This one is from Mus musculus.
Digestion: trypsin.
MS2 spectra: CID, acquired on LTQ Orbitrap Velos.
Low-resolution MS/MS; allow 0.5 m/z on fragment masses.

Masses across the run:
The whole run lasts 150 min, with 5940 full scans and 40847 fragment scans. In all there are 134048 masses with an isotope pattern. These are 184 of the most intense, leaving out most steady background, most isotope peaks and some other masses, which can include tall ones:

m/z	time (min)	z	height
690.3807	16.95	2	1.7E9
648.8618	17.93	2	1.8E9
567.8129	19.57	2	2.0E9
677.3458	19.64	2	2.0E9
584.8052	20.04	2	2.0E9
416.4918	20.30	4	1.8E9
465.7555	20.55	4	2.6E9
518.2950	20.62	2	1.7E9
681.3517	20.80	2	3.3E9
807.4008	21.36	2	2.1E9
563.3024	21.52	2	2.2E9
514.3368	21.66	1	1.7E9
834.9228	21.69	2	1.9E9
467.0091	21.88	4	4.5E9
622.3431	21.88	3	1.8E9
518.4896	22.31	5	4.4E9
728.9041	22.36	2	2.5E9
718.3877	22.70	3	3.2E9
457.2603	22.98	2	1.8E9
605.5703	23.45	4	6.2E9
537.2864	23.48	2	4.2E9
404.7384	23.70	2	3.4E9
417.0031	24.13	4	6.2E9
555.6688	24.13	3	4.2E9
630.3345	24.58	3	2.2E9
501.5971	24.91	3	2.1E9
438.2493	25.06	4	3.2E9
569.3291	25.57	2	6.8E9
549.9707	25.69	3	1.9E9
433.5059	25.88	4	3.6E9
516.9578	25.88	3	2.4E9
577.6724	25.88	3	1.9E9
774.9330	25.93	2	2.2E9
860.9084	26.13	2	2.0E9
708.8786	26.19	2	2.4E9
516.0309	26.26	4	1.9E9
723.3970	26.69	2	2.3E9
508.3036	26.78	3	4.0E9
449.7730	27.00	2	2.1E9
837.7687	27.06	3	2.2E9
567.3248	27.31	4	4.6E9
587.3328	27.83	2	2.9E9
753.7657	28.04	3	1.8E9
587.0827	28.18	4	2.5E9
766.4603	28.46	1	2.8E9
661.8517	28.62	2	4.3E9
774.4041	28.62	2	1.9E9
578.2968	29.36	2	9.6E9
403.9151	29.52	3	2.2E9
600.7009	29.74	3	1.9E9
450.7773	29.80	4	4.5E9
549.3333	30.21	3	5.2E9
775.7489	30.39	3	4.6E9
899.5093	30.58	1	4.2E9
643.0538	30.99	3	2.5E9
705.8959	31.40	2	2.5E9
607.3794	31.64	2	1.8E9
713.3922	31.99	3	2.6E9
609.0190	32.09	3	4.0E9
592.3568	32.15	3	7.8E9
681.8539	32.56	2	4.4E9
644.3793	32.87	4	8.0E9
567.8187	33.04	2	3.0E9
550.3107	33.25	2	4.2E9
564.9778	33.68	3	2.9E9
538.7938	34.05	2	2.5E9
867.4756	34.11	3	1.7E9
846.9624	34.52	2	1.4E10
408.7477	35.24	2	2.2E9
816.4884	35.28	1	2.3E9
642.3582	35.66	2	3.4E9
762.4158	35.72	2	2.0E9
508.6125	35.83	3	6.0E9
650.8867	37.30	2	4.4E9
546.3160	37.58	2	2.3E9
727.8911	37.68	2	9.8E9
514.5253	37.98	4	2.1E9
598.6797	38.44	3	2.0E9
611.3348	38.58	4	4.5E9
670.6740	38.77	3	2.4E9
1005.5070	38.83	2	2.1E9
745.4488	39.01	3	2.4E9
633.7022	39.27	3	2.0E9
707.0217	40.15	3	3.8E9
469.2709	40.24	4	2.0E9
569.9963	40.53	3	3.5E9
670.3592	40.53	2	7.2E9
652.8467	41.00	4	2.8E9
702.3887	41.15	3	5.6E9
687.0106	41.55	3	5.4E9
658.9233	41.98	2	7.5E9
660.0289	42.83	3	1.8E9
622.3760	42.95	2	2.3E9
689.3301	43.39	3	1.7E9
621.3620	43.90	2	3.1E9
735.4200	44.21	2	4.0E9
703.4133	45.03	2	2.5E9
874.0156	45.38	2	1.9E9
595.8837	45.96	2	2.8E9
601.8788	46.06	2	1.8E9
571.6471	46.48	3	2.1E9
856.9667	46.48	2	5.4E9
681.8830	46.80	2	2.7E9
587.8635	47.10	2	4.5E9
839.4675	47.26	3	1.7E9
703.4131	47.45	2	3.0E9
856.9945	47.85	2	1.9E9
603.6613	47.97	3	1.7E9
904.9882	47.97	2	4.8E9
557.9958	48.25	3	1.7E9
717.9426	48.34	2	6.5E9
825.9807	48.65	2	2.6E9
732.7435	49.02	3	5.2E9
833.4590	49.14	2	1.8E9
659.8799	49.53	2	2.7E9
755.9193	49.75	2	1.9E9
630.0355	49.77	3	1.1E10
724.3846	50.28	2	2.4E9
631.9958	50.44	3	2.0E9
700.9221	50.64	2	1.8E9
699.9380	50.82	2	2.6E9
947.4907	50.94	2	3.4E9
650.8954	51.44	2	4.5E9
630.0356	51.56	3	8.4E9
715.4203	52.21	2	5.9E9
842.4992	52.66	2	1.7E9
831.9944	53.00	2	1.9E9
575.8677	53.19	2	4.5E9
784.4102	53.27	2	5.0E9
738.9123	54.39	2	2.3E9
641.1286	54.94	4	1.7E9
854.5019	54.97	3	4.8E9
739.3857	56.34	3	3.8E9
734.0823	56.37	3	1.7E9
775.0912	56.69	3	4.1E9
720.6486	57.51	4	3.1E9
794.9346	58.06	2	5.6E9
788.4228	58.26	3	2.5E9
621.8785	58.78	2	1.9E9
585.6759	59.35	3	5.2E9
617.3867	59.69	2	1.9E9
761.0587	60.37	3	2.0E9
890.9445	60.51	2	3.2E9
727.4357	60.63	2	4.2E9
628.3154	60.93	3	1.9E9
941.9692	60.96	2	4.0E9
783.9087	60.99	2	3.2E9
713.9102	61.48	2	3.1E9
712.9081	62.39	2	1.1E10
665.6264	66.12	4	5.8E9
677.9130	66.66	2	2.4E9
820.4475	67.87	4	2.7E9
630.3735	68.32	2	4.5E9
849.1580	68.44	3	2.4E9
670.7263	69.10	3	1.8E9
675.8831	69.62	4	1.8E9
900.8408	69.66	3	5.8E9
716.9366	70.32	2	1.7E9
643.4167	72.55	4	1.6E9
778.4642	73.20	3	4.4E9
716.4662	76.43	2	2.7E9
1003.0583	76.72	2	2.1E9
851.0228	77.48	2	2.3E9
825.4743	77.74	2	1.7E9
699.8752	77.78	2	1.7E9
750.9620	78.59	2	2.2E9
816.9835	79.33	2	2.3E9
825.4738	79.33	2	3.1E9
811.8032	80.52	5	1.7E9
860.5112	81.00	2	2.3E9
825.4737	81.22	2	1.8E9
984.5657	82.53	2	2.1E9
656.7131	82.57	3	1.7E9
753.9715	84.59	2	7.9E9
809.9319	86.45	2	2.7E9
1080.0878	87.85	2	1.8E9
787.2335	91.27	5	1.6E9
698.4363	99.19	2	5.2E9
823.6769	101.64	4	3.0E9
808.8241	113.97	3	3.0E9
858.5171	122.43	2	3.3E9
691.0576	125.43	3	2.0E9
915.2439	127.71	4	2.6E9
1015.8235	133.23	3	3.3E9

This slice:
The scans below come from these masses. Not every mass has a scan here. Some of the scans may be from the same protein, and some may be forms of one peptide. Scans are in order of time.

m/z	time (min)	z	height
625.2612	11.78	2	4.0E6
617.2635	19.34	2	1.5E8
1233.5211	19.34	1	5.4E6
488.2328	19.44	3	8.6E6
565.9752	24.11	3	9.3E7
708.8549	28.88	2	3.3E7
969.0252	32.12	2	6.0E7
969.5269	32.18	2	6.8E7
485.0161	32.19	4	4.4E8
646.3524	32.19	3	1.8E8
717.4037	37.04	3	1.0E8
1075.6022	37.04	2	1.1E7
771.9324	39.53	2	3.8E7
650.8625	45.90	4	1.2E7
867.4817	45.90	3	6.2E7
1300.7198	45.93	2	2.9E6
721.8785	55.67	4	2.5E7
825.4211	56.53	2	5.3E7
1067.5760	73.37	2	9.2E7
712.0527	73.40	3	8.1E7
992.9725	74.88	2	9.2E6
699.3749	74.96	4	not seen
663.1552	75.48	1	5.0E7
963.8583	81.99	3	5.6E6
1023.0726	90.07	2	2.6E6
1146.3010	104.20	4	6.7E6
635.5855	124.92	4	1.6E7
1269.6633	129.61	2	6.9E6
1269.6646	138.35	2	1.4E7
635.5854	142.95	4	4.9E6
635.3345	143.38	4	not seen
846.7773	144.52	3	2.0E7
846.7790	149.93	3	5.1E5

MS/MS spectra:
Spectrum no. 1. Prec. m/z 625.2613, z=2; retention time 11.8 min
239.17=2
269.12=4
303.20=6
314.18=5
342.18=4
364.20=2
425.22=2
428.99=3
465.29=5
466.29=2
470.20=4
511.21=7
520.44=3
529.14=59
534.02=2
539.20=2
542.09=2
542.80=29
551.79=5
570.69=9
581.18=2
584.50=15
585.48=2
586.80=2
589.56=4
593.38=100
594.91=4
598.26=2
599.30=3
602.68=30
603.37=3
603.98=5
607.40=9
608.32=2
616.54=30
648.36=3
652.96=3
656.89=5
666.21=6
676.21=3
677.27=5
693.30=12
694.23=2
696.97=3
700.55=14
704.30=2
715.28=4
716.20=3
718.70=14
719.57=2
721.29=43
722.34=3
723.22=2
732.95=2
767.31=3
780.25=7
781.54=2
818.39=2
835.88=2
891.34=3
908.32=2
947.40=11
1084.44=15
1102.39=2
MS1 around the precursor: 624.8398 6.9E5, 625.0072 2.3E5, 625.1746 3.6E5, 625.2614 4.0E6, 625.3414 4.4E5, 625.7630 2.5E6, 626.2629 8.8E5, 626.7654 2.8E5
Peak assignments: [(303.20, "y_2"), (529.14, "y_4"), (666.21, "y_5"), (780.25, "y_6"), (908.32, "y_7"), (342.18, "b_2"), (470.20, "b_3"), (721.29, "b_5"), (818.39, "b_6"), (947.40, "b_7"), (1084.44, "b_8"), (542.80, "b_8++"), (891.34, "y_7-NH3"), (704.30, "b_5-NH3"), (314.18, "a_2"), (693.30, "a_5"), (616.54, "precursor-H2O++"), (722.34, "b_5 iso1")]
Match: C[+125.0477]LQNHPEHM[+15.9949], probability 0.99
From: Glycerol-3-phosphate dehydrogenase [NAD(+)], cytoplasmic (Gpd1, P13707)

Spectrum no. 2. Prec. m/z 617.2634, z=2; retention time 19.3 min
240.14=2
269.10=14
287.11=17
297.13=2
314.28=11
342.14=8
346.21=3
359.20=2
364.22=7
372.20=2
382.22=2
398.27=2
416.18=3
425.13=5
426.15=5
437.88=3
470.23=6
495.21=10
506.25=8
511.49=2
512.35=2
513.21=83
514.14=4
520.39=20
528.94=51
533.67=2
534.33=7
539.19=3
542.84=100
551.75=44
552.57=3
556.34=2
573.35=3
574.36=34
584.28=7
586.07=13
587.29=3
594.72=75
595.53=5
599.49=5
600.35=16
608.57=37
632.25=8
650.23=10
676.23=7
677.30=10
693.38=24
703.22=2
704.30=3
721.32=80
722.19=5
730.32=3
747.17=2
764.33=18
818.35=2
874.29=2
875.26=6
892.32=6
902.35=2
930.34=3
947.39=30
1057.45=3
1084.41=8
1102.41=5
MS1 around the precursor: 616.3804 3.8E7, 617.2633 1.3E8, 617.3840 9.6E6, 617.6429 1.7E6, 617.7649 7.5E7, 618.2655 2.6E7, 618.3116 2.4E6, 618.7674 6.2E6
Against scan 1, the neutral mass is about 16.00 Da lighter. Recurring here: that scan's b_2, b_3, b_5, b_6, b_7, b_8 and b_8++. Moved by the same mass: scan 1's y_2 to 287.11, y_4 to 513.21, y_5 to 650.23, y_6 to 764.33, y_7 to 892.32.
Peak assignments: [(287.11, "y_2"), (416.18, "y_3"), (513.21, "y_4"), (650.23, "y_5"), (764.33, "y_6"), (892.32, "y_7"), (342.14, "b_2"), (470.23, "b_3"), (584.28, "b_4"), (721.32, "b_5"), (818.35, "b_6"), (947.39, "b_7"), (1084.41, "b_8"), (542.84, "b_8++"), (269.10, "y_2-H2O"), (495.21, "y_4-H2O"), (632.25, "y_5-H2O"), (874.29, "y_7-H2O"), (875.26, "y_7-NH3"), (703.22, "b_5-H2O"), (704.30, "b_5-NH3"), (930.34, "b_7-NH3"), (314.28, "a_2"), (693.38, "a_5"), (608.57, "precursor-H2O++"), (514.14, "y_4 iso1"), (722.19, "b_5 iso1")]
Match: C[+125.0477]LQNHPEHM, probability 0.99
From: Glycerol-3-phosphate dehydrogenase [NAD(+)], cytoplasmic (Gpd1, P13707)

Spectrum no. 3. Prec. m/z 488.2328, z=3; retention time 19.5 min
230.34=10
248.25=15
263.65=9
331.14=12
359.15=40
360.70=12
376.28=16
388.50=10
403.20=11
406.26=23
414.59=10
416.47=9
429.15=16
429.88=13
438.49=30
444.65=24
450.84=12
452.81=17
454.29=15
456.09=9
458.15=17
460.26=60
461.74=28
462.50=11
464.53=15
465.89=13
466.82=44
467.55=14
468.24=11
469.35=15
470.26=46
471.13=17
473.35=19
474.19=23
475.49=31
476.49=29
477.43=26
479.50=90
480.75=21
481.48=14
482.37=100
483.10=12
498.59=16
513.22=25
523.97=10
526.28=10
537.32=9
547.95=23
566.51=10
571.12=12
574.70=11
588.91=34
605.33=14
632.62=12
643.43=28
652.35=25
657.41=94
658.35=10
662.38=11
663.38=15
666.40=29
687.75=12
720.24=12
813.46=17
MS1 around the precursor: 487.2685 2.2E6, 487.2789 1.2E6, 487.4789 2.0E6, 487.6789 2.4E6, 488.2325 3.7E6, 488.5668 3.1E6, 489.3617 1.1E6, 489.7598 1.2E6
Relative to scan 2, the neutral mass is about 229.16 Da heavier. The peaks in common include scan 2's y_4. Moved by the same mass, divided by the ion's charge: scan 2's b_4 to 813.46, b_8++ to 657.41.
Peak assignments: [(513.22, "y_4"), (458.15, "b_1"), (813.46, "b_4"), (475.49, "b_5++"), (588.91, "b_7++"), (657.41, "b_8++"), (466.82, "b_5-H2O++"), (482.37, "precursor-H2O+++")]
Match: [+229.1629]-C[+125.0477]LQNHPEHM, probability 0.98
From: Glycerol-3-phosphate dehydrogenase [NAD(+)], cytoplasmic (Gpd1, P13707)

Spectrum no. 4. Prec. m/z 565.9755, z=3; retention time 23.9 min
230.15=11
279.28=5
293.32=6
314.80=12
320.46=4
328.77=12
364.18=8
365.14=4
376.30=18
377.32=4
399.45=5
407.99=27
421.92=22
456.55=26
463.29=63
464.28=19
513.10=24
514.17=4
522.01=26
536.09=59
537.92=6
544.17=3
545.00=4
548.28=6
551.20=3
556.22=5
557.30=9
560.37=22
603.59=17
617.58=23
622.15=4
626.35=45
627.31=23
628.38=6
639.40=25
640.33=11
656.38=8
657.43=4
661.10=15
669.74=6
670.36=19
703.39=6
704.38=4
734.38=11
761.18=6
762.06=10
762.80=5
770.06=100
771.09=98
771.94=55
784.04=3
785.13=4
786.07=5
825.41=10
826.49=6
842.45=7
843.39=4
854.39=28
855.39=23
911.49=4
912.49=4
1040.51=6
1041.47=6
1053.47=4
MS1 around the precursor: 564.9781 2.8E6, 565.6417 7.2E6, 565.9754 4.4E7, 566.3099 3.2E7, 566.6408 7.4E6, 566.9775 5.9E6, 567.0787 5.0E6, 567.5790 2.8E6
Peak assignments: [(376.30, "y_1"), (463.29, "y_2"), (626.35, "y_3"), (854.39, "y_4"), (1040.51, "y_5"), (556.22, "y_6++"), (293.32, "b_3++"), (656.38, "b_4"), (328.77, "b_4++"), (842.45, "b_5"), (421.92, "b_5++"), (536.09, "b_6++"), (617.58, "b_7++"), (661.10, "b_8++"), (557.30, "a_3"), (377.32, "y_1 iso1"), (464.28, "y_2 iso1"), (627.31, "y_3 iso1"), (657.43, "b_4 iso1"), (843.39, "b_5 iso1")]
Match: [+229.1629]-RAQAWC[+125.0477]YSK[+229.1629], probability 0.99
From: Ras-related protein Rab-7a (Rab7a, P51150)

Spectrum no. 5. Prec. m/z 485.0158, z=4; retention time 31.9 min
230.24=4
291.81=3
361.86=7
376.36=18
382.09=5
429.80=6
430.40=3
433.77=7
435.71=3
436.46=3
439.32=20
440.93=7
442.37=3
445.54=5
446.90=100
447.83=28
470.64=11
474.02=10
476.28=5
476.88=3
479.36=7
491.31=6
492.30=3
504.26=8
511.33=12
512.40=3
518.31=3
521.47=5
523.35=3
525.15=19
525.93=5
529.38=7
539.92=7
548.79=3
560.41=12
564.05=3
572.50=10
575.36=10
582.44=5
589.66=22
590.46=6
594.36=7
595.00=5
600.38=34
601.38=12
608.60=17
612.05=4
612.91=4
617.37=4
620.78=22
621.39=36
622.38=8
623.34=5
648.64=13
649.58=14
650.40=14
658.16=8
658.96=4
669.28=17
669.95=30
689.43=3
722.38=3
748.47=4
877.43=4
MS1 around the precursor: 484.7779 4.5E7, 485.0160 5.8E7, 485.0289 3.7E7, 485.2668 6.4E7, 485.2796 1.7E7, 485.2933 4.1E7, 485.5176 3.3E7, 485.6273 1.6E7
Peak assignments: [(518.31, "y_4"), (575.36, "y_5"), (722.38, "y_6"), (430.40, "y_7++"), (572.50, "y_9++"), (620.78, "y_10++"), (669.28, "y_11++"), (446.90, "y_11+++"), (748.47, "y_13++"), (442.37, "b_2"), (529.38, "b_3"), (600.38, "b_4"), (539.92, "b_8++"), (608.60, "b_9++"), (474.02, "b_11+++"), (511.33, "b_3-H2O"), (512.40, "b_3-H2O iso1"), (601.38, "b_4 iso1")]
Match: [+229.1629]-VLSAPPHFHFGQTNR, probability 0.99
From: Elongation factor 1-gamma (Eef1g, Q9D8N0)

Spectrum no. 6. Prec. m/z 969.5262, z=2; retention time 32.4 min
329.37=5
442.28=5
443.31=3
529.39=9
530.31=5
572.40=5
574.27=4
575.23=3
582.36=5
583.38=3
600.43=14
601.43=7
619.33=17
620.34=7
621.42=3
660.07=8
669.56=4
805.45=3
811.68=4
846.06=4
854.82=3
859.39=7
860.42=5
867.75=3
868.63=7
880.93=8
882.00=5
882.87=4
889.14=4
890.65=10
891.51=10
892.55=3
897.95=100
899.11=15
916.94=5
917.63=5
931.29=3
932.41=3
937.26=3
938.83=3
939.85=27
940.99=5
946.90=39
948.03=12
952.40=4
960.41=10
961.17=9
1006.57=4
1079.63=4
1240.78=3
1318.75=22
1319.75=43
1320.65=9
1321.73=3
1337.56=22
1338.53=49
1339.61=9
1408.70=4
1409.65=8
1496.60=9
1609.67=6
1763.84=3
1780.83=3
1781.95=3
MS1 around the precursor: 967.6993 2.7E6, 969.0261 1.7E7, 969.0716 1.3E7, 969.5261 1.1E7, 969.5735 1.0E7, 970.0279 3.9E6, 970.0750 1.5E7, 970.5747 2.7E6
Peak assignments: [(859.39, "y_7"), (1006.57, "y_8"), (1240.78, "y_10"), (1337.56, "y_11"), (1408.70, "y_12"), (329.37, "b_1"), (442.28, "b_2"), (529.39, "b_3"), (600.43, "b_4"), (582.36, "b_4-H2O"), (860.42, "y_7 iso1")]
Match: [+229.1629]-VLSAPPHFHFGQTNR isolated at M+1, probability 0.99
From: Elongation factor 1-gamma (Eef1g, Q9D8N0)

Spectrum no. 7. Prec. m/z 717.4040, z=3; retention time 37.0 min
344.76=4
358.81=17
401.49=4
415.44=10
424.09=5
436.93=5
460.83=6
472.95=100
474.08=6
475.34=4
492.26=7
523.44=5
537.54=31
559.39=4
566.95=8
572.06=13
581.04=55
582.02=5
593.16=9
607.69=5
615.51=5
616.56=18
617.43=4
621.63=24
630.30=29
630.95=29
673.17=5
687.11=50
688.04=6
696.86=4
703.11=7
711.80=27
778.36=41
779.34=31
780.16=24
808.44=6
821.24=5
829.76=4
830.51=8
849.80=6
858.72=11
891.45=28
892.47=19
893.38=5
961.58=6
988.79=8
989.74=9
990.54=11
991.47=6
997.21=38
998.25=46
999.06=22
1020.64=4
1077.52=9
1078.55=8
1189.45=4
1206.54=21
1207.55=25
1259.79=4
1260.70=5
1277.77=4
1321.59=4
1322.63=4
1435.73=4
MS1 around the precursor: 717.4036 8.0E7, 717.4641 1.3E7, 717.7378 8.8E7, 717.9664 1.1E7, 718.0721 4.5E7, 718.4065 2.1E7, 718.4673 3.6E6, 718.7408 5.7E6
Peak assignments: [(492.26, "y_4"), (593.16, "y_5"), (778.36, "y_7"), (891.45, "y_8"), (990.54, "y_9"), (1077.52, "y_10"), (1206.54, "y_11"), (1321.59, "y_12"), (358.81, "b_2++"), (415.44, "b_3++"), (472.95, "b_4++"), (537.54, "b_5++"), (581.04, "b_6++"), (1259.79, "b_7"), (630.30, "b_7++"), (687.11, "b_8++"), (858.72, "b_12++"), (988.79, "b_14++"), (621.63, "b_7-H2O++"), (559.39, "a_1"), (892.47, "y_8 iso1"), (991.47, "y_9 iso1"), (1078.55, "y_10 iso1")]
Match: [+229.1629]-K[+229.1629]ELDESVLGQTGPYR, probability 0.99
From: Mitochondrial import inner membrane translocase subunit TIM44 (Timm44, O35857)

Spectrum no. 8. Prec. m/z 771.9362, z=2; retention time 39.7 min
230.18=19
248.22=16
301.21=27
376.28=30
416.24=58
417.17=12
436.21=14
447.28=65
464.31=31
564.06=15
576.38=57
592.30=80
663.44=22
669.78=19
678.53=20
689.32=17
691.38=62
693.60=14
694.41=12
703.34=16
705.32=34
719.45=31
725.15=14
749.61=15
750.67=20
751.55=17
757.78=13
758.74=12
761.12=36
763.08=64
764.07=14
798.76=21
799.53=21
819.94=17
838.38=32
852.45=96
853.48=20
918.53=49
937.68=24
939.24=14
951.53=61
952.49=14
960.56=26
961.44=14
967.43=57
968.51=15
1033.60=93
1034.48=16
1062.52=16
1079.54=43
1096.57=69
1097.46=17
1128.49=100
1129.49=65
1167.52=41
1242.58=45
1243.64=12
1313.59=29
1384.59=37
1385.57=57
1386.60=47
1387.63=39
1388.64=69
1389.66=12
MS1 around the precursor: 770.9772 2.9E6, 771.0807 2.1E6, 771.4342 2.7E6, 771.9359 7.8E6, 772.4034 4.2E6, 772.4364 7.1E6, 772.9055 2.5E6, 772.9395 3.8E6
Peak assignments: [(376.28, "y_1"), (447.28, "y_2"), (576.38, "y_3"), (705.32, "y_4"), (852.45, "y_5"), (951.53, "y_6"), (1079.54, "y_7"), (1242.58, "y_8"), (301.21, "b_1"), (464.31, "b_2"), (592.30, "b_3"), (691.38, "b_4"), (838.38, "b_5"), (967.43, "b_6"), (1096.57, "b_7"), (1167.52, "b_8"), (1062.52, "y_7-NH3"), (436.21, "a_2"), (763.08, "precursor-H2O++"), (853.48, "y_5 iso1"), (952.49, "y_6 iso1"), (968.51, "b_6 iso1"), (1097.46, "b_7 iso1"), (1243.64, "y_8 iso1")]
Match: [+229.1629]-AYQVFEEAK[+229.1629], probability 0.99
From: Growth arrest-specific protein 6 (Gas6, Q61592)

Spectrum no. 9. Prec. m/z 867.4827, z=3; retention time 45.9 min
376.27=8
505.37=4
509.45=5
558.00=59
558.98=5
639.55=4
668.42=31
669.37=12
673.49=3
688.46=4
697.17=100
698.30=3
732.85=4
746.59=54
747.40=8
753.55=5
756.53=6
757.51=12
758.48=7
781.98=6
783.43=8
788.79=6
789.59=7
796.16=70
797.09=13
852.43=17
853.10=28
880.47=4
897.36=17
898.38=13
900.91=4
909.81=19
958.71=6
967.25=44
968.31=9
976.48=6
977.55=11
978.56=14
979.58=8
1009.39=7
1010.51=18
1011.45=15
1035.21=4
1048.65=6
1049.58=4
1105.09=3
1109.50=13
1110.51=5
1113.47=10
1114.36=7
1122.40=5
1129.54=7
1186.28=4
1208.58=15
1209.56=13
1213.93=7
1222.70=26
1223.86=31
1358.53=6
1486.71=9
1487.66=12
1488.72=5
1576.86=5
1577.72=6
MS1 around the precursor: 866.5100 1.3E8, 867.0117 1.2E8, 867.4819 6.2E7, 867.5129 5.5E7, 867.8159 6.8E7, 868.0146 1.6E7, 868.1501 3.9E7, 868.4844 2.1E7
Peak assignments: [(376.27, "y_1"), (505.37, "y_2"), (668.42, "y_3"), (783.43, "y_4"), (897.36, "y_5"), (1010.51, "y_6"), (1109.50, "y_7"), (1208.58, "y_8"), (1486.71, "y_10"), (1129.54, "y_15++"), (558.00, "b_6++"), (697.17, "b_8++"), (746.59, "b_9++"), (796.16, "b_10++"), (852.43, "b_11++"), (909.81, "b_12++"), (967.25, "b_13++"), (1048.65, "b_14++"), (1113.47, "b_15++"), (669.37, "y_3 iso1"), (1011.45, "y_6 iso1"), (1110.51, "y_7 iso1"), (1209.56, "y_8 iso1")]
Match: [+229.1629]-NIQK[+229.1629]GDYDVVINDYEK[+229.1629], probability 0.99
From: Exocyst complex component 2 (Exoc2, Q9D4H1)

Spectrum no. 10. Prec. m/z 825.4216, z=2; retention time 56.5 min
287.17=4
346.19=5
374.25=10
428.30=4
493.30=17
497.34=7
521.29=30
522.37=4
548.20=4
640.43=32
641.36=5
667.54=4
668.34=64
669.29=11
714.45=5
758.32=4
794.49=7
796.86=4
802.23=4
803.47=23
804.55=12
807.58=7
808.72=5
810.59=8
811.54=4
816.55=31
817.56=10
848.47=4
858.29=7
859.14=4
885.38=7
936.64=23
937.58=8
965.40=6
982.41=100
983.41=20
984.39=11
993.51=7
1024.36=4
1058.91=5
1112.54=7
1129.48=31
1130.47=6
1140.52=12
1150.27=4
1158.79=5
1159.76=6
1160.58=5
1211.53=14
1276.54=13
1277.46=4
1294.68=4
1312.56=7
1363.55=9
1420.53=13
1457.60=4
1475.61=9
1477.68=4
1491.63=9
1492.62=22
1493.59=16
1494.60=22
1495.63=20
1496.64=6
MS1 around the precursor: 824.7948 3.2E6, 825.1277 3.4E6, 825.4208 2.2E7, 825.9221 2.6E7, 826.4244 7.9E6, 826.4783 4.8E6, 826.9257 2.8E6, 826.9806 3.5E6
Peak assignments: [(714.45, "y_6"), (885.38, "y_8"), (982.41, "y_9"), (1129.48, "y_10"), (1276.54, "y_11"), (1363.55, "y_12"), (287.17, "b_1"), (374.25, "b_2"), (521.29, "b_3"), (668.34, "b_4"), (993.51, "b_8"), (1140.52, "b_9"), (1211.53, "b_10"), (1312.56, "b_11"), (1475.61, "b_12"), (1294.68, "b_11-H2O"), (1457.60, "b_12-H2O"), (346.19, "a_2"), (493.30, "a_3"), (794.49, "a_6"), (816.55, "precursor-H2O++"), (522.37, "b_3 iso1"), (669.29, "b_4 iso1"), (983.41, "y_9 iso1"), (1130.47, "y_10 iso1"), (1277.46, "y_11 iso1")]
Match: [+229.1629]-GSFFPGNGFATYR, probability 0.99
From: Growth arrest-specific protein 6 (Gas6, Q61592)

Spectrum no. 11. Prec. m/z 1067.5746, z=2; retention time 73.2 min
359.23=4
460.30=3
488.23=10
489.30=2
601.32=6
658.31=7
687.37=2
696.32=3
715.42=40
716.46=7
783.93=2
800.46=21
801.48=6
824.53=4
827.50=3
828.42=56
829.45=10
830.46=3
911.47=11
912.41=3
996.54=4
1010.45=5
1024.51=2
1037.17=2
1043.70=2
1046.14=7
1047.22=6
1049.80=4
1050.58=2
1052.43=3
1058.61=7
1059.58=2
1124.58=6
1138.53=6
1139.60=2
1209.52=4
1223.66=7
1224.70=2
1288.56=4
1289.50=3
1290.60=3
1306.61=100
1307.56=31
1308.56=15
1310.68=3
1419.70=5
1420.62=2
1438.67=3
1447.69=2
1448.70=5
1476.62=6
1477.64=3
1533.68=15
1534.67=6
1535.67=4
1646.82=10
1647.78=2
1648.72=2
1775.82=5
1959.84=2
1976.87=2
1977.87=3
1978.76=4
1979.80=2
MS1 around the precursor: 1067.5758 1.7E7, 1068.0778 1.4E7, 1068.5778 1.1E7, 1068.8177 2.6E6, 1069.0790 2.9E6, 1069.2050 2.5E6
Peak assignments: [(696.32, "y_6"), (824.53, "y_8"), (911.47, "y_9"), (1010.45, "y_10"), (1138.53, "y_11"), (1209.52, "y_12"), (1306.61, "y_13"), (1419.70, "y_14"), (1476.62, "y_15"), (1533.68, "y_16"), (1646.82, "y_17"), (1775.82, "y_18"), (359.23, "b_1"), (488.23, "b_2"), (601.32, "b_3"), (658.31, "b_4"), (715.42, "b_5"), (828.42, "b_6"), (996.54, "b_8"), (1124.58, "b_9"), (1223.66, "b_10"), (1310.68, "b_11"), (1438.67, "b_13"), (1959.84, "b_18"), (1288.56, "y_13-H2O"), (460.30, "a_2"), (687.37, "a_5"), (800.46, "a_6"), (1058.61, "precursor-H2O++"), (489.30, "b_2 iso1"), (716.46, "b_5 iso1"), (829.45, "b_6 iso1"), (912.41, "y_9 iso1"), (1139.60, "y_11 iso1"), (1224.70, "b_10 iso1"), (1289.50, "y_13-H2O iso1"), (1307.56, "y_13 iso1"), (1477.64, "y_15 iso1"), (1534.67, "y_16 iso1"), (1647.78, "y_17 iso1")]
Match: [+229.1629]-EELGGIPAQVSGASFSSLR, probability 0.99
From: Tapasin-related protein (Tapbpl, Q8VD31)

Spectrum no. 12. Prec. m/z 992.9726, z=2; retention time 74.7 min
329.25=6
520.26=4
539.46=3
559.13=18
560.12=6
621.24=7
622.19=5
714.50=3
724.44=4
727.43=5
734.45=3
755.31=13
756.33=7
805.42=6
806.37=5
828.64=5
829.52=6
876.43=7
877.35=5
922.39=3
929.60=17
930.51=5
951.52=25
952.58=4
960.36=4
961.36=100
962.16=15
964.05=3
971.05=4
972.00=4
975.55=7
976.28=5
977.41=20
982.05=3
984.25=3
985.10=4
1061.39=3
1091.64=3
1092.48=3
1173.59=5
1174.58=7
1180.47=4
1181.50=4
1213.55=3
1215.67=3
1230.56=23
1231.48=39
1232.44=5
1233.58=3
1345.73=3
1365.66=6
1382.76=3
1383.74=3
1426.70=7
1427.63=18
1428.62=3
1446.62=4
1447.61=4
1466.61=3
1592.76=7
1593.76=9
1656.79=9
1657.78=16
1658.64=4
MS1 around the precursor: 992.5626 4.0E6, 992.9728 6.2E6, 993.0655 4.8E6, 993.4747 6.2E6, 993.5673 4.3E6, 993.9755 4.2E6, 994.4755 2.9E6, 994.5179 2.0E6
Peak assignments: [(520.26, "y_4"), (621.24, "y_5"), (734.45, "y_6"), (805.42, "y_7"), (876.43, "y_8"), (1173.59, "y_11"), (1230.56, "y_12"), (1426.70, "y_14"), (559.13, "b_4"), (755.31, "b_6"), (1180.47, "b_11"), (1213.55, "y_12-NH3"), (1447.61, "b_14-H2O"), (560.12, "b_4 iso1"), (756.33, "b_6 iso1"), (877.35, "y_8 iso1")]
Match: C[+125.0477]SNEPVGPSIAALTSEER, probability 0.90
From: Peroxisomal carnitine O-octanoyltransferase (Crot, Q9DC50)

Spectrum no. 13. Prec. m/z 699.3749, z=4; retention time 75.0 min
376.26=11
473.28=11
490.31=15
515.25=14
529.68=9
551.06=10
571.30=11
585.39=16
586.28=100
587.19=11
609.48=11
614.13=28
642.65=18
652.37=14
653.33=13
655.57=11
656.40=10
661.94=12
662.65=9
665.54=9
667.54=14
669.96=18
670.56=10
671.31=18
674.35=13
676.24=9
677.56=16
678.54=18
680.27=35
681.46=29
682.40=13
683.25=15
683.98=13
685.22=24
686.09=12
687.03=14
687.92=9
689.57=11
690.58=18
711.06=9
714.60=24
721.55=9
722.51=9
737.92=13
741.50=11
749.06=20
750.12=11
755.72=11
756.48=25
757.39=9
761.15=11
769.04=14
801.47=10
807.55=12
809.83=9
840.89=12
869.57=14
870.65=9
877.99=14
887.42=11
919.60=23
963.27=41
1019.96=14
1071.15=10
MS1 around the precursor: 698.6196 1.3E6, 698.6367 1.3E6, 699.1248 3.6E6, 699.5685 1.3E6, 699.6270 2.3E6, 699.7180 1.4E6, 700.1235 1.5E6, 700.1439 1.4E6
Peak assignments: nothing assigned
Match: unassigned

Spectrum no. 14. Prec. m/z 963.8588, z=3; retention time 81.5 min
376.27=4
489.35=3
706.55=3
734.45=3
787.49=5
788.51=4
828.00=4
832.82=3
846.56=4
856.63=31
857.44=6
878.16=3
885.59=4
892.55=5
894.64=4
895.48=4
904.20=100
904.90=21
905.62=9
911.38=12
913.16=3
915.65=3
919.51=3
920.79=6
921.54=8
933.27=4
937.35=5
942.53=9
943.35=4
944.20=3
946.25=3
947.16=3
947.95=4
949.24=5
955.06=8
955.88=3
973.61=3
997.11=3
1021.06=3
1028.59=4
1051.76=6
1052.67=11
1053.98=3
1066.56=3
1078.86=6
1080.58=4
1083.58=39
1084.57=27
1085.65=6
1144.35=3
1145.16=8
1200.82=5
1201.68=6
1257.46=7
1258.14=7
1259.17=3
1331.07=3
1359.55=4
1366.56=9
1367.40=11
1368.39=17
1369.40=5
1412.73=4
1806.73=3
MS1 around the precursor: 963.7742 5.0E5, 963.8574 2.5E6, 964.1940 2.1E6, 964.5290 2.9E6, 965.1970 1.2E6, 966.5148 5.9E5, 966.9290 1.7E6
Peak assignments: [(376.27, "y_1"), (489.35, "y_2"), (787.49, "y_5"), (915.65, "y_6"), (1083.58, "y_8"), (892.55, "y_11++"), (1078.86, "y_15++"), (734.45, "b_3"), (846.56, "b_9++"), (1806.73, "b_10"), (904.20, "b_10++"), (1080.58, "b_14++"), (1066.56, "y_8-NH3"), (1084.57, "y_8 iso1")]
Match: [+229.1629]-FC[+125.0477]ETTIGC[+125.0477]K[+229.1629]DPAQGQLLK[+229.1629], probability 0.99
From: Glycerol-3-phosphate dehydrogenase [NAD(+)], cytoplasmic (Gpd1, P13707)

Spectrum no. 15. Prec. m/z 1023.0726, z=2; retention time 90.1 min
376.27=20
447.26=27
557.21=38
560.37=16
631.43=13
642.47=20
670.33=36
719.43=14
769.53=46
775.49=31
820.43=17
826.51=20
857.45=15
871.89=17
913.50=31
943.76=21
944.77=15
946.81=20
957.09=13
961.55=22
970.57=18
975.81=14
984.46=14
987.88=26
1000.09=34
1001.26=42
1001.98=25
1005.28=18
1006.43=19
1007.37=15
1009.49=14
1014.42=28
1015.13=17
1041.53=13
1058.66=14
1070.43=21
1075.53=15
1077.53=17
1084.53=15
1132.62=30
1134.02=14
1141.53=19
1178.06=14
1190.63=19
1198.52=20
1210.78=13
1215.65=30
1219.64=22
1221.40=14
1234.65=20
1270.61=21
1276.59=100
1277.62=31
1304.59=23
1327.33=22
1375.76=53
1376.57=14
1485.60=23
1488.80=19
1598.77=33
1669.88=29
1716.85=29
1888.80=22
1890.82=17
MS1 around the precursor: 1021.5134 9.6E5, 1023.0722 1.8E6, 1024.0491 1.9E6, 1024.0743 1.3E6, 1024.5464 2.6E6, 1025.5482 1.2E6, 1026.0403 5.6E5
Peak assignments: [(376.27, "y_1"), (447.26, "y_2"), (560.37, "y_3"), (631.43, "y_4"), (775.49, "y_6"), (961.55, "y_7"), (1075.53, "y_8"), (1132.62, "y_9"), (1219.64, "y_10"), (1276.59, "y_11"), (1375.76, "y_12"), (1488.80, "y_13"), (1716.85, "y_14"), (557.21, "b_2"), (670.33, "b_3"), (769.53, "b_4"), (826.51, "b_5"), (913.50, "b_6"), (970.57, "b_7"), (1084.53, "b_8"), (1270.61, "b_9"), (1485.60, "b_12"), (1598.77, "b_13"), (1669.88, "b_14"), (642.47, "a_3"), (1277.62, "y_11 iso1"), (1376.57, "y_12 iso1")]
Match: [+229.1629]-VC[+125.0477]IVGSGNWGSAIAK[+229.1629], probability 0.99
From: Glycerol-3-phosphate dehydrogenase [NAD(+)], cytoplasmic (Gpd1, P13707)

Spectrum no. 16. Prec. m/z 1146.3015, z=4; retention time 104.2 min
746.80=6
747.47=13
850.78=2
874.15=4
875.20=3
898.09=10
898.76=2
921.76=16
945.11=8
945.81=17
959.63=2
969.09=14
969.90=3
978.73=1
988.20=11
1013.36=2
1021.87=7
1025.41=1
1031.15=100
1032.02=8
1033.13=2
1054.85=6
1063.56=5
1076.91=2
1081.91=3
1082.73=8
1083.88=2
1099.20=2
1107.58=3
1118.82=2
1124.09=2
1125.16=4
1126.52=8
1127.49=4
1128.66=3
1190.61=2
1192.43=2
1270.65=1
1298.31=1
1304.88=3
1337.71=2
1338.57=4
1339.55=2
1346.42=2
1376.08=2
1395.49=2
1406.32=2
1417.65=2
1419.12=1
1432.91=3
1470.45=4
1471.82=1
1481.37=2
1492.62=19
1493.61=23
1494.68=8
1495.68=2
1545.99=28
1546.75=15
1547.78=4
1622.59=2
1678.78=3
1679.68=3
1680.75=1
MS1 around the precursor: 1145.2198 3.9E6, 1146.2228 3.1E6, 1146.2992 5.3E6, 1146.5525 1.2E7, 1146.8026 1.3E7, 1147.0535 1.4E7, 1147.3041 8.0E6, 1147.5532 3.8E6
Peak assignments: [(1126.52, "y_9"), (1338.57, "y_11"), (1492.62, "y_13"), (746.80, "y_13++"), (1678.78, "y_15"), (1081.91, "y_21++"), (1063.56, "b_7"), (1192.43, "b_8"), (1346.42, "b_19++"), (898.09, "b_19+++"), (921.76, "b_20+++"), (969.09, "b_22+++"), (988.20, "b_23+++"), (1545.99, "b_24++"), (1031.15, "b_24+++"), (1127.49, "y_9 iso1"), (1339.55, "y_11 iso1"), (1679.68, "y_15 iso1")]
Match: [+229.1629]-VDIDEFDENK[+229.1629]FVDEHEEAAAAAGEPGPDPC[+125.0477]EVDGLLR, probability 0.99
From: Actin-related protein 2/3 complex subunit 5-like protein (Arpc5l, Q9D898)

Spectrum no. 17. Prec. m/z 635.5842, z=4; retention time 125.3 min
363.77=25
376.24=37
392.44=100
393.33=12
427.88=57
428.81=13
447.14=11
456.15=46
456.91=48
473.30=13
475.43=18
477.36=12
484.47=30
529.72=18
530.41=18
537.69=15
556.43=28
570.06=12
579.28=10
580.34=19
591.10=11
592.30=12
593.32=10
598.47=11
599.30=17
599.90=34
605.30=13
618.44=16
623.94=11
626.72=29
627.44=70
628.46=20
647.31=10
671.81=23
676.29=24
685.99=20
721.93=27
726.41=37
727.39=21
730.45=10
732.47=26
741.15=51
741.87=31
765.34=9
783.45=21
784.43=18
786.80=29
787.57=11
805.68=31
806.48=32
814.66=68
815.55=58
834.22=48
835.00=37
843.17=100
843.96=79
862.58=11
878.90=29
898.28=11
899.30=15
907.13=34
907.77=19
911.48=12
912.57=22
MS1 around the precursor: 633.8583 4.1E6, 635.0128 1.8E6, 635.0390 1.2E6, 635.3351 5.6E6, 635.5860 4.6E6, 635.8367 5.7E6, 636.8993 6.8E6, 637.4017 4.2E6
Peak assignments: [(376.24, "y_1"), (477.36, "y_2"), (484.47, "y_7++"), (626.72, "y_10++"), (741.15, "y_11++"), (843.17, "y_13++"), (907.13, "y_15++"), (556.43, "b_3"), (726.41, "b_5"), (783.45, "b_6"), (911.48, "b_8"), (814.66, "y_12++ or b_14++"), (727.39, "b_5 iso1")]
Match: [+229.1629]-NIVAVGAGFC[+125.0477]DGLGFGDNTK[+229.1629] isolated at M+1, probability 0.45 or [+229.1629]-NIVAVGAGFC[+125.0477]DGLGFGDN[+0.9840]TK[+229.1629], probability 0.15 or [+229.1629]-N[+0.9840]IVAVGAGFC[+125.0477]DGLGFGDNTK[+229.1629], probability 0.10 or none of these, probability 0.30
From: Glycerol-3-phosphate dehydrogenase [NAD(+)], cytoplasmic (Gpd1, P13707), if the peptide is right

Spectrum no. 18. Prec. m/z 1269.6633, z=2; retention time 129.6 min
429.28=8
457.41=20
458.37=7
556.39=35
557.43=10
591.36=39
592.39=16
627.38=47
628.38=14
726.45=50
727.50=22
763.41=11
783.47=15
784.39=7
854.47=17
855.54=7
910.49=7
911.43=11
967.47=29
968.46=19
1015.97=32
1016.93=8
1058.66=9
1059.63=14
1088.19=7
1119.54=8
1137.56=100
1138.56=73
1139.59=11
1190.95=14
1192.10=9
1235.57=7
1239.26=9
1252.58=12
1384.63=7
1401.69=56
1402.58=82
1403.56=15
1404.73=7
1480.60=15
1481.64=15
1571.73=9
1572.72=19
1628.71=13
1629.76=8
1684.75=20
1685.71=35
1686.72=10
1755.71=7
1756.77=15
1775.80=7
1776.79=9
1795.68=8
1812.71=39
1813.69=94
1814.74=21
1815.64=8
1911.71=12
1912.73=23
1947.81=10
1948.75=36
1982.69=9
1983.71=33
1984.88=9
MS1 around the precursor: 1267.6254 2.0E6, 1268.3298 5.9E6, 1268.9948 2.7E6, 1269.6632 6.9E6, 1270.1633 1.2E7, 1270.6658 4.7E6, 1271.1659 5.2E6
Peak assignments: [(591.36, "y_3"), (763.41, "y_5"), (910.49, "y_6"), (967.47, "y_7"), (1137.56, "y_9"), (1252.58, "y_10"), (1480.60, "y_11"), (1684.75, "y_13"), (1755.71, "y_14"), (1812.71, "y_15"), (457.41, "b_2"), (556.39, "b_3"), (627.38, "b_4"), (726.45, "b_5"), (783.47, "b_6"), (854.47, "b_7"), (911.43, "b_8"), (1058.66, "b_9"), (1401.69, "b_11"), (1571.73, "b_13"), (1628.71, "b_14"), (1775.80, "b_15"), (1947.81, "b_17"), (1119.54, "y_9-H2O"), (1235.57, "y_10-NH3"), (1384.63, "b_11-NH3"), (429.28, "a_2"), (458.37, "b_2 iso1"), (557.43, "b_3 iso1"), (592.39, "y_3 iso1"), (628.38, "b_4 iso1"), (727.50, "b_5 iso1"), (784.39, "b_6 iso1"), (855.54, "b_7 iso1"), (968.46, "y_7 iso1"), (1138.56, "y_9 iso1"), (1481.64, "y_11 iso1"), (1629.76, "b_14 iso1"), (1776.79, "b_15 iso1")]
Match: [+229.1629]-NIVAVGAGFC[+125.0477]DGLGFGDNTK[+229.1629], probability 0.99
From: Glycerol-3-phosphate dehydrogenase [NAD(+)], cytoplasmic (Gpd1, P13707)

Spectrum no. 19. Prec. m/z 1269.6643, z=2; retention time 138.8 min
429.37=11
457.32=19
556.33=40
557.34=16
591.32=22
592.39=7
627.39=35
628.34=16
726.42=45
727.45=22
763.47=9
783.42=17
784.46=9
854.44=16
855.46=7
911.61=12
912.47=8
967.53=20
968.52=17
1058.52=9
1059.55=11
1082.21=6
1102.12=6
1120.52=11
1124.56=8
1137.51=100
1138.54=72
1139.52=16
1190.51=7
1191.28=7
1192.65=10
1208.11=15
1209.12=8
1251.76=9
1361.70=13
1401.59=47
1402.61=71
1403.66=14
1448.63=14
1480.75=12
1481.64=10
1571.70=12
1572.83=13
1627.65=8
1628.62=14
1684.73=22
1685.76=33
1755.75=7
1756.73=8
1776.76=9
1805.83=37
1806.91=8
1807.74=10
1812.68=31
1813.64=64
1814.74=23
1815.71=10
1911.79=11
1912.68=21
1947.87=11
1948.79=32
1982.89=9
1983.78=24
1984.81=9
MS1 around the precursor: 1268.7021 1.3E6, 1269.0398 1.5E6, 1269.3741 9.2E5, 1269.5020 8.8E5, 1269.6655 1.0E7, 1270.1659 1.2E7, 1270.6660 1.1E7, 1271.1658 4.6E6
Same precursor as scan 18, but 9 min later. The peaks in common include that scan's y_3, y_5, y_7, y_9, y_11, y_13, y_14 and y_15.
Peak assignments: [(591.32, "y_3"), (763.47, "y_5"), (967.53, "y_7"), (1137.51, "y_9"), (1480.75, "y_11"), (1627.65, "y_12"), (1684.73, "y_13"), (1755.75, "y_14"), (1812.68, "y_15"), (1911.79, "y_16"), (1982.89, "y_17"), (457.32, "b_2"), (556.33, "b_3"), (627.39, "b_4"), (726.42, "b_5"), (783.42, "b_6"), (854.44, "b_7"), (911.61, "b_8"), (1058.52, "b_9"), (1401.59, "b_11"), (1571.70, "b_13"), (1947.87, "b_17"), (1120.52, "y_9-NH3"), (429.37, "a_2"), (557.34, "b_3 iso1"), (592.39, "y_3 iso1"), (628.34, "b_4 iso1"), (727.45, "b_5 iso1"), (784.46, "b_6 iso1"), (855.46, "b_7 iso1"), (912.47, "b_8 iso1"), (1138.54, "y_9 iso1"), (1481.64, "y_11 iso1"), (1572.83, "b_13 iso1"), (1756.73, "y_14 iso1")]
Match: [+229.1629]-NIVAVGAGFC[+125.0477]DGLGFGDNTK[+229.1629], probability 0.99
From: Glycerol-3-phosphate dehydrogenase [NAD(+)], cytoplasmic (Gpd1, P13707)

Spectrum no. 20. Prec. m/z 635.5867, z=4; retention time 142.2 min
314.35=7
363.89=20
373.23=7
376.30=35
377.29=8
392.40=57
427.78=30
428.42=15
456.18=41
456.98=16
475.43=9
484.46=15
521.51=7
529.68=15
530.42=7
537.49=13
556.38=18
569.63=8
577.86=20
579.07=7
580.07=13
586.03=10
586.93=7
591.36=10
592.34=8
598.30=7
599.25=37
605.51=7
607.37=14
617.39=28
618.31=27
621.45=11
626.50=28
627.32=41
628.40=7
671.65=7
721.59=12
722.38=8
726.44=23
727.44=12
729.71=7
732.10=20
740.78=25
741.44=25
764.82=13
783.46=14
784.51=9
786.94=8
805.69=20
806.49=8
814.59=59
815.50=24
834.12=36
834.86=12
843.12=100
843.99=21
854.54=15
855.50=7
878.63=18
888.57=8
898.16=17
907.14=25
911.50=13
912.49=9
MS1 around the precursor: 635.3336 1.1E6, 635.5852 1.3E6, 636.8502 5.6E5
Peak assignments: [(376.30, "y_1"), (591.36, "y_3"), (484.46, "y_7++"), (740.78, "y_11++"), (814.59, "y_12++"), (843.12, "y_13++"), (878.63, "y_14++"), (907.14, "y_15++"), (556.38, "b_3"), (726.44, "b_5"), (783.46, "b_6"), (392.40, "b_6++"), (854.54, "b_7"), (911.50, "b_8"), (888.57, "b_15++"), (456.18, "y_6++ or b_8++"), (627.32, "b_4 or y_10++"), (377.29, "y_1 iso1"), (727.44, "b_5 iso1"), (784.51, "b_6 iso1"), (855.50, "b_7 iso1"), (912.49, "b_8 iso1")]
Match: [+229.1629]-NIVAVGAGFC[+125.0477]DGLGFGDNTK[+229.1629] isolated at M+1, probability 0.98
From: Glycerol-3-phosphate dehydrogenase [NAD(+)], cytoplasmic (Gpd1, P13707)

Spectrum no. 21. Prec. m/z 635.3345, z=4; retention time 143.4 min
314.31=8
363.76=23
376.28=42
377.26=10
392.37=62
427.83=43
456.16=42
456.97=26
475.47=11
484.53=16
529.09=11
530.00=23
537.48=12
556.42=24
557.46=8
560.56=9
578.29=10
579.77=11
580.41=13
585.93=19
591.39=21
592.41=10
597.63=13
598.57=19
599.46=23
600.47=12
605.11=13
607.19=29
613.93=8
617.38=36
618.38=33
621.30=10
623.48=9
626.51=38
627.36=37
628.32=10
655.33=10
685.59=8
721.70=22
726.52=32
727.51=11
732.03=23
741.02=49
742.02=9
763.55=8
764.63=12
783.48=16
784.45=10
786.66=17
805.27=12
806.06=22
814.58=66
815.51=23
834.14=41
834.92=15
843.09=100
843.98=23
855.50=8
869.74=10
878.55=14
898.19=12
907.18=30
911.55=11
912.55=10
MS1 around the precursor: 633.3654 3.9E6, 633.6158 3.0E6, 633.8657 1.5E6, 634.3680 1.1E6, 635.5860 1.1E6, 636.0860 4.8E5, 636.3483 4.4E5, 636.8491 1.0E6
Same neutral mass as scan 18, in a different charge state, but 14 min later. Shared peaks include scan 18's b_3, b_5, b_6, b_8, y_3 and y_5.
Peak assignments: [(376.28, "y_1"), (591.39, "y_3"), (763.55, "y_5"), (741.02, "y_11++"), (814.58, "y_12++"), (843.09, "y_13++"), (878.55, "y_14++"), (907.18, "y_15++"), (556.42, "b_3"), (726.52, "b_5"), (783.48, "b_6"), (911.55, "b_8"), (786.66, "b_13++"), (377.26, "y_1 iso1"), (557.46, "b_3 iso1"), (592.41, "y_3 iso1"), (727.51, "b_5 iso1"), (784.45, "b_6 iso1")]
Match: [+229.1629]-NIVAVGAGFC[+125.0477]DGLGFGDNTK[+229.1629], probability 0.99
From: Glycerol-3-phosphate dehydrogenase [NAD(+)], cytoplasmic (Gpd1, P13707)

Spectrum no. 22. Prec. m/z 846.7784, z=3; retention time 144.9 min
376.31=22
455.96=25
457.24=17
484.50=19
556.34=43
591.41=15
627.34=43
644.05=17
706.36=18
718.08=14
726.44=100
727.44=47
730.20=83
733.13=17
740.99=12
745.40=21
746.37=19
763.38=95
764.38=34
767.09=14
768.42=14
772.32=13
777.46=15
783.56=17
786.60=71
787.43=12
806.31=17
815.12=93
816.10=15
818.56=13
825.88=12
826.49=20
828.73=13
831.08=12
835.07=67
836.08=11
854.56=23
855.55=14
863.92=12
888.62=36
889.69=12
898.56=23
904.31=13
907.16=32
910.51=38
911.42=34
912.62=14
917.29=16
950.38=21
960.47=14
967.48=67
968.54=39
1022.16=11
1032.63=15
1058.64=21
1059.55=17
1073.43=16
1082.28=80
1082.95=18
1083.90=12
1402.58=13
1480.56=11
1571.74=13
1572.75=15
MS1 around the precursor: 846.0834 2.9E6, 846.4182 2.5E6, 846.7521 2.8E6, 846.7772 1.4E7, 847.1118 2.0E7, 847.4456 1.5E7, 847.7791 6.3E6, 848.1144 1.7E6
Same neutral mass as scan 19, in a different charge state, but 6 min later. The peaks in common include scan 19's b_6, b_7, b_9, b_13, y_3, y_5, y_7 and y_11.
Peak assignments: [(376.31, "y_1"), (591.41, "y_3"), (706.36, "y_4"), (763.38, "y_5"), (910.51, "y_6"), (455.96, "y_6++"), (967.48, "y_7"), (484.50, "y_7++"), (1480.56, "y_11"), (740.99, "y_11++"), (907.16, "y_15++"), (457.24, "b_2"), (556.34, "b_3"), (627.34, "b_4"), (726.44, "b_5"), (783.56, "b_6"), (854.56, "b_7"), (1058.64, "b_9"), (644.05, "b_10++"), (730.20, "b_12++"), (1571.74, "b_13"), (786.60, "b_13++"), (815.12, "b_14++"), (888.62, "b_15++"), (1082.28, "b_19++"), (745.40, "y_5-H2O"), (1032.63, "y_18-H2O++"), (777.46, "b_13-H2O++"), (826.49, "a_7"), (727.44, "b_5 iso1"), (764.38, "y_5 iso1"), (855.55, "b_7 iso1"), (968.54, "y_7 iso1"), (1059.55, "b_9 iso1"), (1572.75, "b_13 iso1")]
Match: [+229.1629]-NIVAVGAGFC[+125.0477]DGLGFGDNTK[+229.1629], probability 0.99
From: Glycerol-3-phosphate dehydrogenase [NAD(+)], cytoplasmic (Gpd1, P13707)

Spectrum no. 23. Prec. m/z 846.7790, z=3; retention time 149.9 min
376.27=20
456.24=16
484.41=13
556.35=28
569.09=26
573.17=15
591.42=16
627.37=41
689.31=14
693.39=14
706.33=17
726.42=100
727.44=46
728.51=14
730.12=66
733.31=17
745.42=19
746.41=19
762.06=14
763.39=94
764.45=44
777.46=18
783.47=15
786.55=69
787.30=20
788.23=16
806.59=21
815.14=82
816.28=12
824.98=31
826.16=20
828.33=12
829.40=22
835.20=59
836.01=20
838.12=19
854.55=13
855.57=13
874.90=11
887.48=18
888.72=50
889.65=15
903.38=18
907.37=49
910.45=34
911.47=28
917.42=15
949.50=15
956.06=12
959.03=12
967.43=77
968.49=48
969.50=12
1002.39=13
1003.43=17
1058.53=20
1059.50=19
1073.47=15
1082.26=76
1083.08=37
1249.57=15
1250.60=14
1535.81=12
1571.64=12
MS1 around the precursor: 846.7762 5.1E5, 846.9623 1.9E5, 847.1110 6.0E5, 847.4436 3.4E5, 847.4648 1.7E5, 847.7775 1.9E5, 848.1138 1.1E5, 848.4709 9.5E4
The same neutral mass as scan 19, in a different charge state, but 11 min later. Recurring here: that scan's b_5, b_6, b_7, b_9, b_13, y_3, y_5 and y_7.
Peak assignments: [(376.27, "y_1"), (591.42, "y_3"), (706.33, "y_4"), (763.39, "y_5"), (910.45, "y_6"), (967.43, "y_7"), (484.41, "y_7++"), (907.37, "y_15++"), (556.35, "b_3"), (627.37, "b_4"), (726.42, "b_5"), (783.47, "b_6"), (854.55, "b_7"), (1058.53, "b_9"), (730.12, "b_12++"), (1571.64, "b_13"), (786.55, "b_13++"), (815.14, "b_14++"), (888.72, "b_15++"), (917.42, "b_16++"), (1082.26, "b_19++"), (689.31, "y_4-NH3"), (745.42, "y_5-H2O"), (949.50, "y_7-H2O"), (777.46, "b_13-H2O++"), (456.24, "b_8++ or y_6++"), (727.44, "b_5 iso1"), (764.45, "y_5 iso1"), (968.49, "y_7 iso1")]
Match: [+229.1629]-NIVAVGAGFC[+125.0477]DGLGFGDNTK[+229.1629], probability 0.99
From: Glycerol-3-phosphate dehydrogenase [NAD(+)], cytoplasmic (Gpd1, P13707)

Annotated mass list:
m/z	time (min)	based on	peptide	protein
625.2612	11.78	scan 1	C[+125.0477]LQNHPEHM[+15.9949]	Gpd1
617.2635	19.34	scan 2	C[+125.0477]LQNHPEHM	Gpd1
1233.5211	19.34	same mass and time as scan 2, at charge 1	C[+125.0477]LQNHPEHM	Gpd1
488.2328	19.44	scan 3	[+229.1629]-C[+125.0477]LQNHPEHM	Gpd1
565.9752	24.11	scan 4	[+229.1629]-RAQAWC[+125.0477]YSK[+229.1629]	Rab7a
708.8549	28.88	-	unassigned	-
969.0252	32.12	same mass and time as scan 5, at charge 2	[+229.1629]-VLSAPPHFHFGQTNR	Eef1g
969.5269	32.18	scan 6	[+229.1629]-VLSAPPHFHFGQTNR isolated at M+1	Eef1g
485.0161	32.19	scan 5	[+229.1629]-VLSAPPHFHFGQTNR	Eef1g
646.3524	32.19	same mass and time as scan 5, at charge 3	[+229.1629]-VLSAPPHFHFGQTNR	Eef1g
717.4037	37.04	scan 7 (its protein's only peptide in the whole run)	[+229.1629]-K[+229.1629]ELDESVLGQTGPYR	Timm44 (rests on one peptide)
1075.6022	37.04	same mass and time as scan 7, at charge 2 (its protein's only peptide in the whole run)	[+229.1629]-K[+229.1629]ELDESVLGQTGPYR	Timm44 (rests on one peptide)
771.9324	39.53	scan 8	[+229.1629]-AYQVFEEAK[+229.1629]	Gas6
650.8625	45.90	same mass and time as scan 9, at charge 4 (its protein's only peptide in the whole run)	[+229.1629]-NIQK[+229.1629]GDYDVVINDYEK[+229.1629]	Exoc2 (rests on one peptide)
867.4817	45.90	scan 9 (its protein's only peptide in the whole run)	[+229.1629]-NIQK[+229.1629]GDYDVVINDYEK[+229.1629]	Exoc2 (rests on one peptide)
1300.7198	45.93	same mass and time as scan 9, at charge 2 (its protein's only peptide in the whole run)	[+229.1629]-NIQK[+229.1629]GDYDVVINDYEK[+229.1629]	Exoc2 (rests on one peptide)
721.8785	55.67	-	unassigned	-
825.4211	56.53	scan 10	[+229.1629]-GSFFPGNGFATYR	Gas6
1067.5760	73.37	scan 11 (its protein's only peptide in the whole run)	[+229.1629]-EELGGIPAQVSGASFSSLR	Tapbpl (rests on one peptide)
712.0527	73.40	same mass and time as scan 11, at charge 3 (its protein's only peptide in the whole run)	[+229.1629]-EELGGIPAQVSGASFSSLR	Tapbpl (rests on one peptide)
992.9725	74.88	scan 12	C[+125.0477]SNEPVGPSIAALTSEER	Crot
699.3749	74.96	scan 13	unassigned	-
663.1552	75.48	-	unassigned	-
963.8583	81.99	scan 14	[+229.1629]-FC[+125.0477]ETTIGC[+125.0477]K[+229.1629]DPAQGQLLK[+229.1629]	Gpd1
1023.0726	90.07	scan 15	[+229.1629]-VC[+125.0477]IVGSGNWGSAIAK[+229.1629]	Gpd1
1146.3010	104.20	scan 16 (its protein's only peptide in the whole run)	[+229.1629]-VDIDEFDENK[+229.1629]FVDEHEEAAAAAGEPGPDPC[+125.0477]EVDGLLR	Arpc5l (rests on one peptide)
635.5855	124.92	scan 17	[+229.1629]-NIVAVGAGFC[+125.0477]DGLGFGDNTK[+229.1629] isolated at M+1 (only a guess)	Gpd1, if the peptide is right
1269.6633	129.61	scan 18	[+229.1629]-NIVAVGAGFC[+125.0477]DGLGFGDNTK[+229.1629]	Gpd1
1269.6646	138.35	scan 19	[+229.1629]-NIVAVGAGFC[+125.0477]DGLGFGDNTK[+229.1629]	Gpd1
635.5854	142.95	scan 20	[+229.1629]-NIVAVGAGFC[+125.0477]DGLGFGDNTK[+229.1629] isolated at M+1	Gpd1
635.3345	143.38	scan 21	[+229.1629]-NIVAVGAGFC[+125.0477]DGLGFGDNTK[+229.1629]	Gpd1
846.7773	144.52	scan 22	[+229.1629]-NIVAVGAGFC[+125.0477]DGLGFGDNTK[+229.1629]	Gpd1
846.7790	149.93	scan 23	[+229.1629]-NIVAVGAGFC[+125.0477]DGLGFGDNTK[+229.1629]	Gpd1

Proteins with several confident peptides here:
- Scans 1, 2, 3, 14, 15, 18, 19, 20, 21, 22 and 23: 4 peptides of Glycerol-3-phosphate dehydrogenase [NAD(+)], cytoplasmic (Gpd1, P13707). These scans cover residues 6-20, 161-178, 205-224 and 341-349 of its 349 residues. Scan 17 may belong here too.
- Scans 8 and 10: 2 peptides of Growth arrest-specific protein 6 (Gas6, Q61592). These scans cover residues 46-54 and 474-486 of its 674 residues.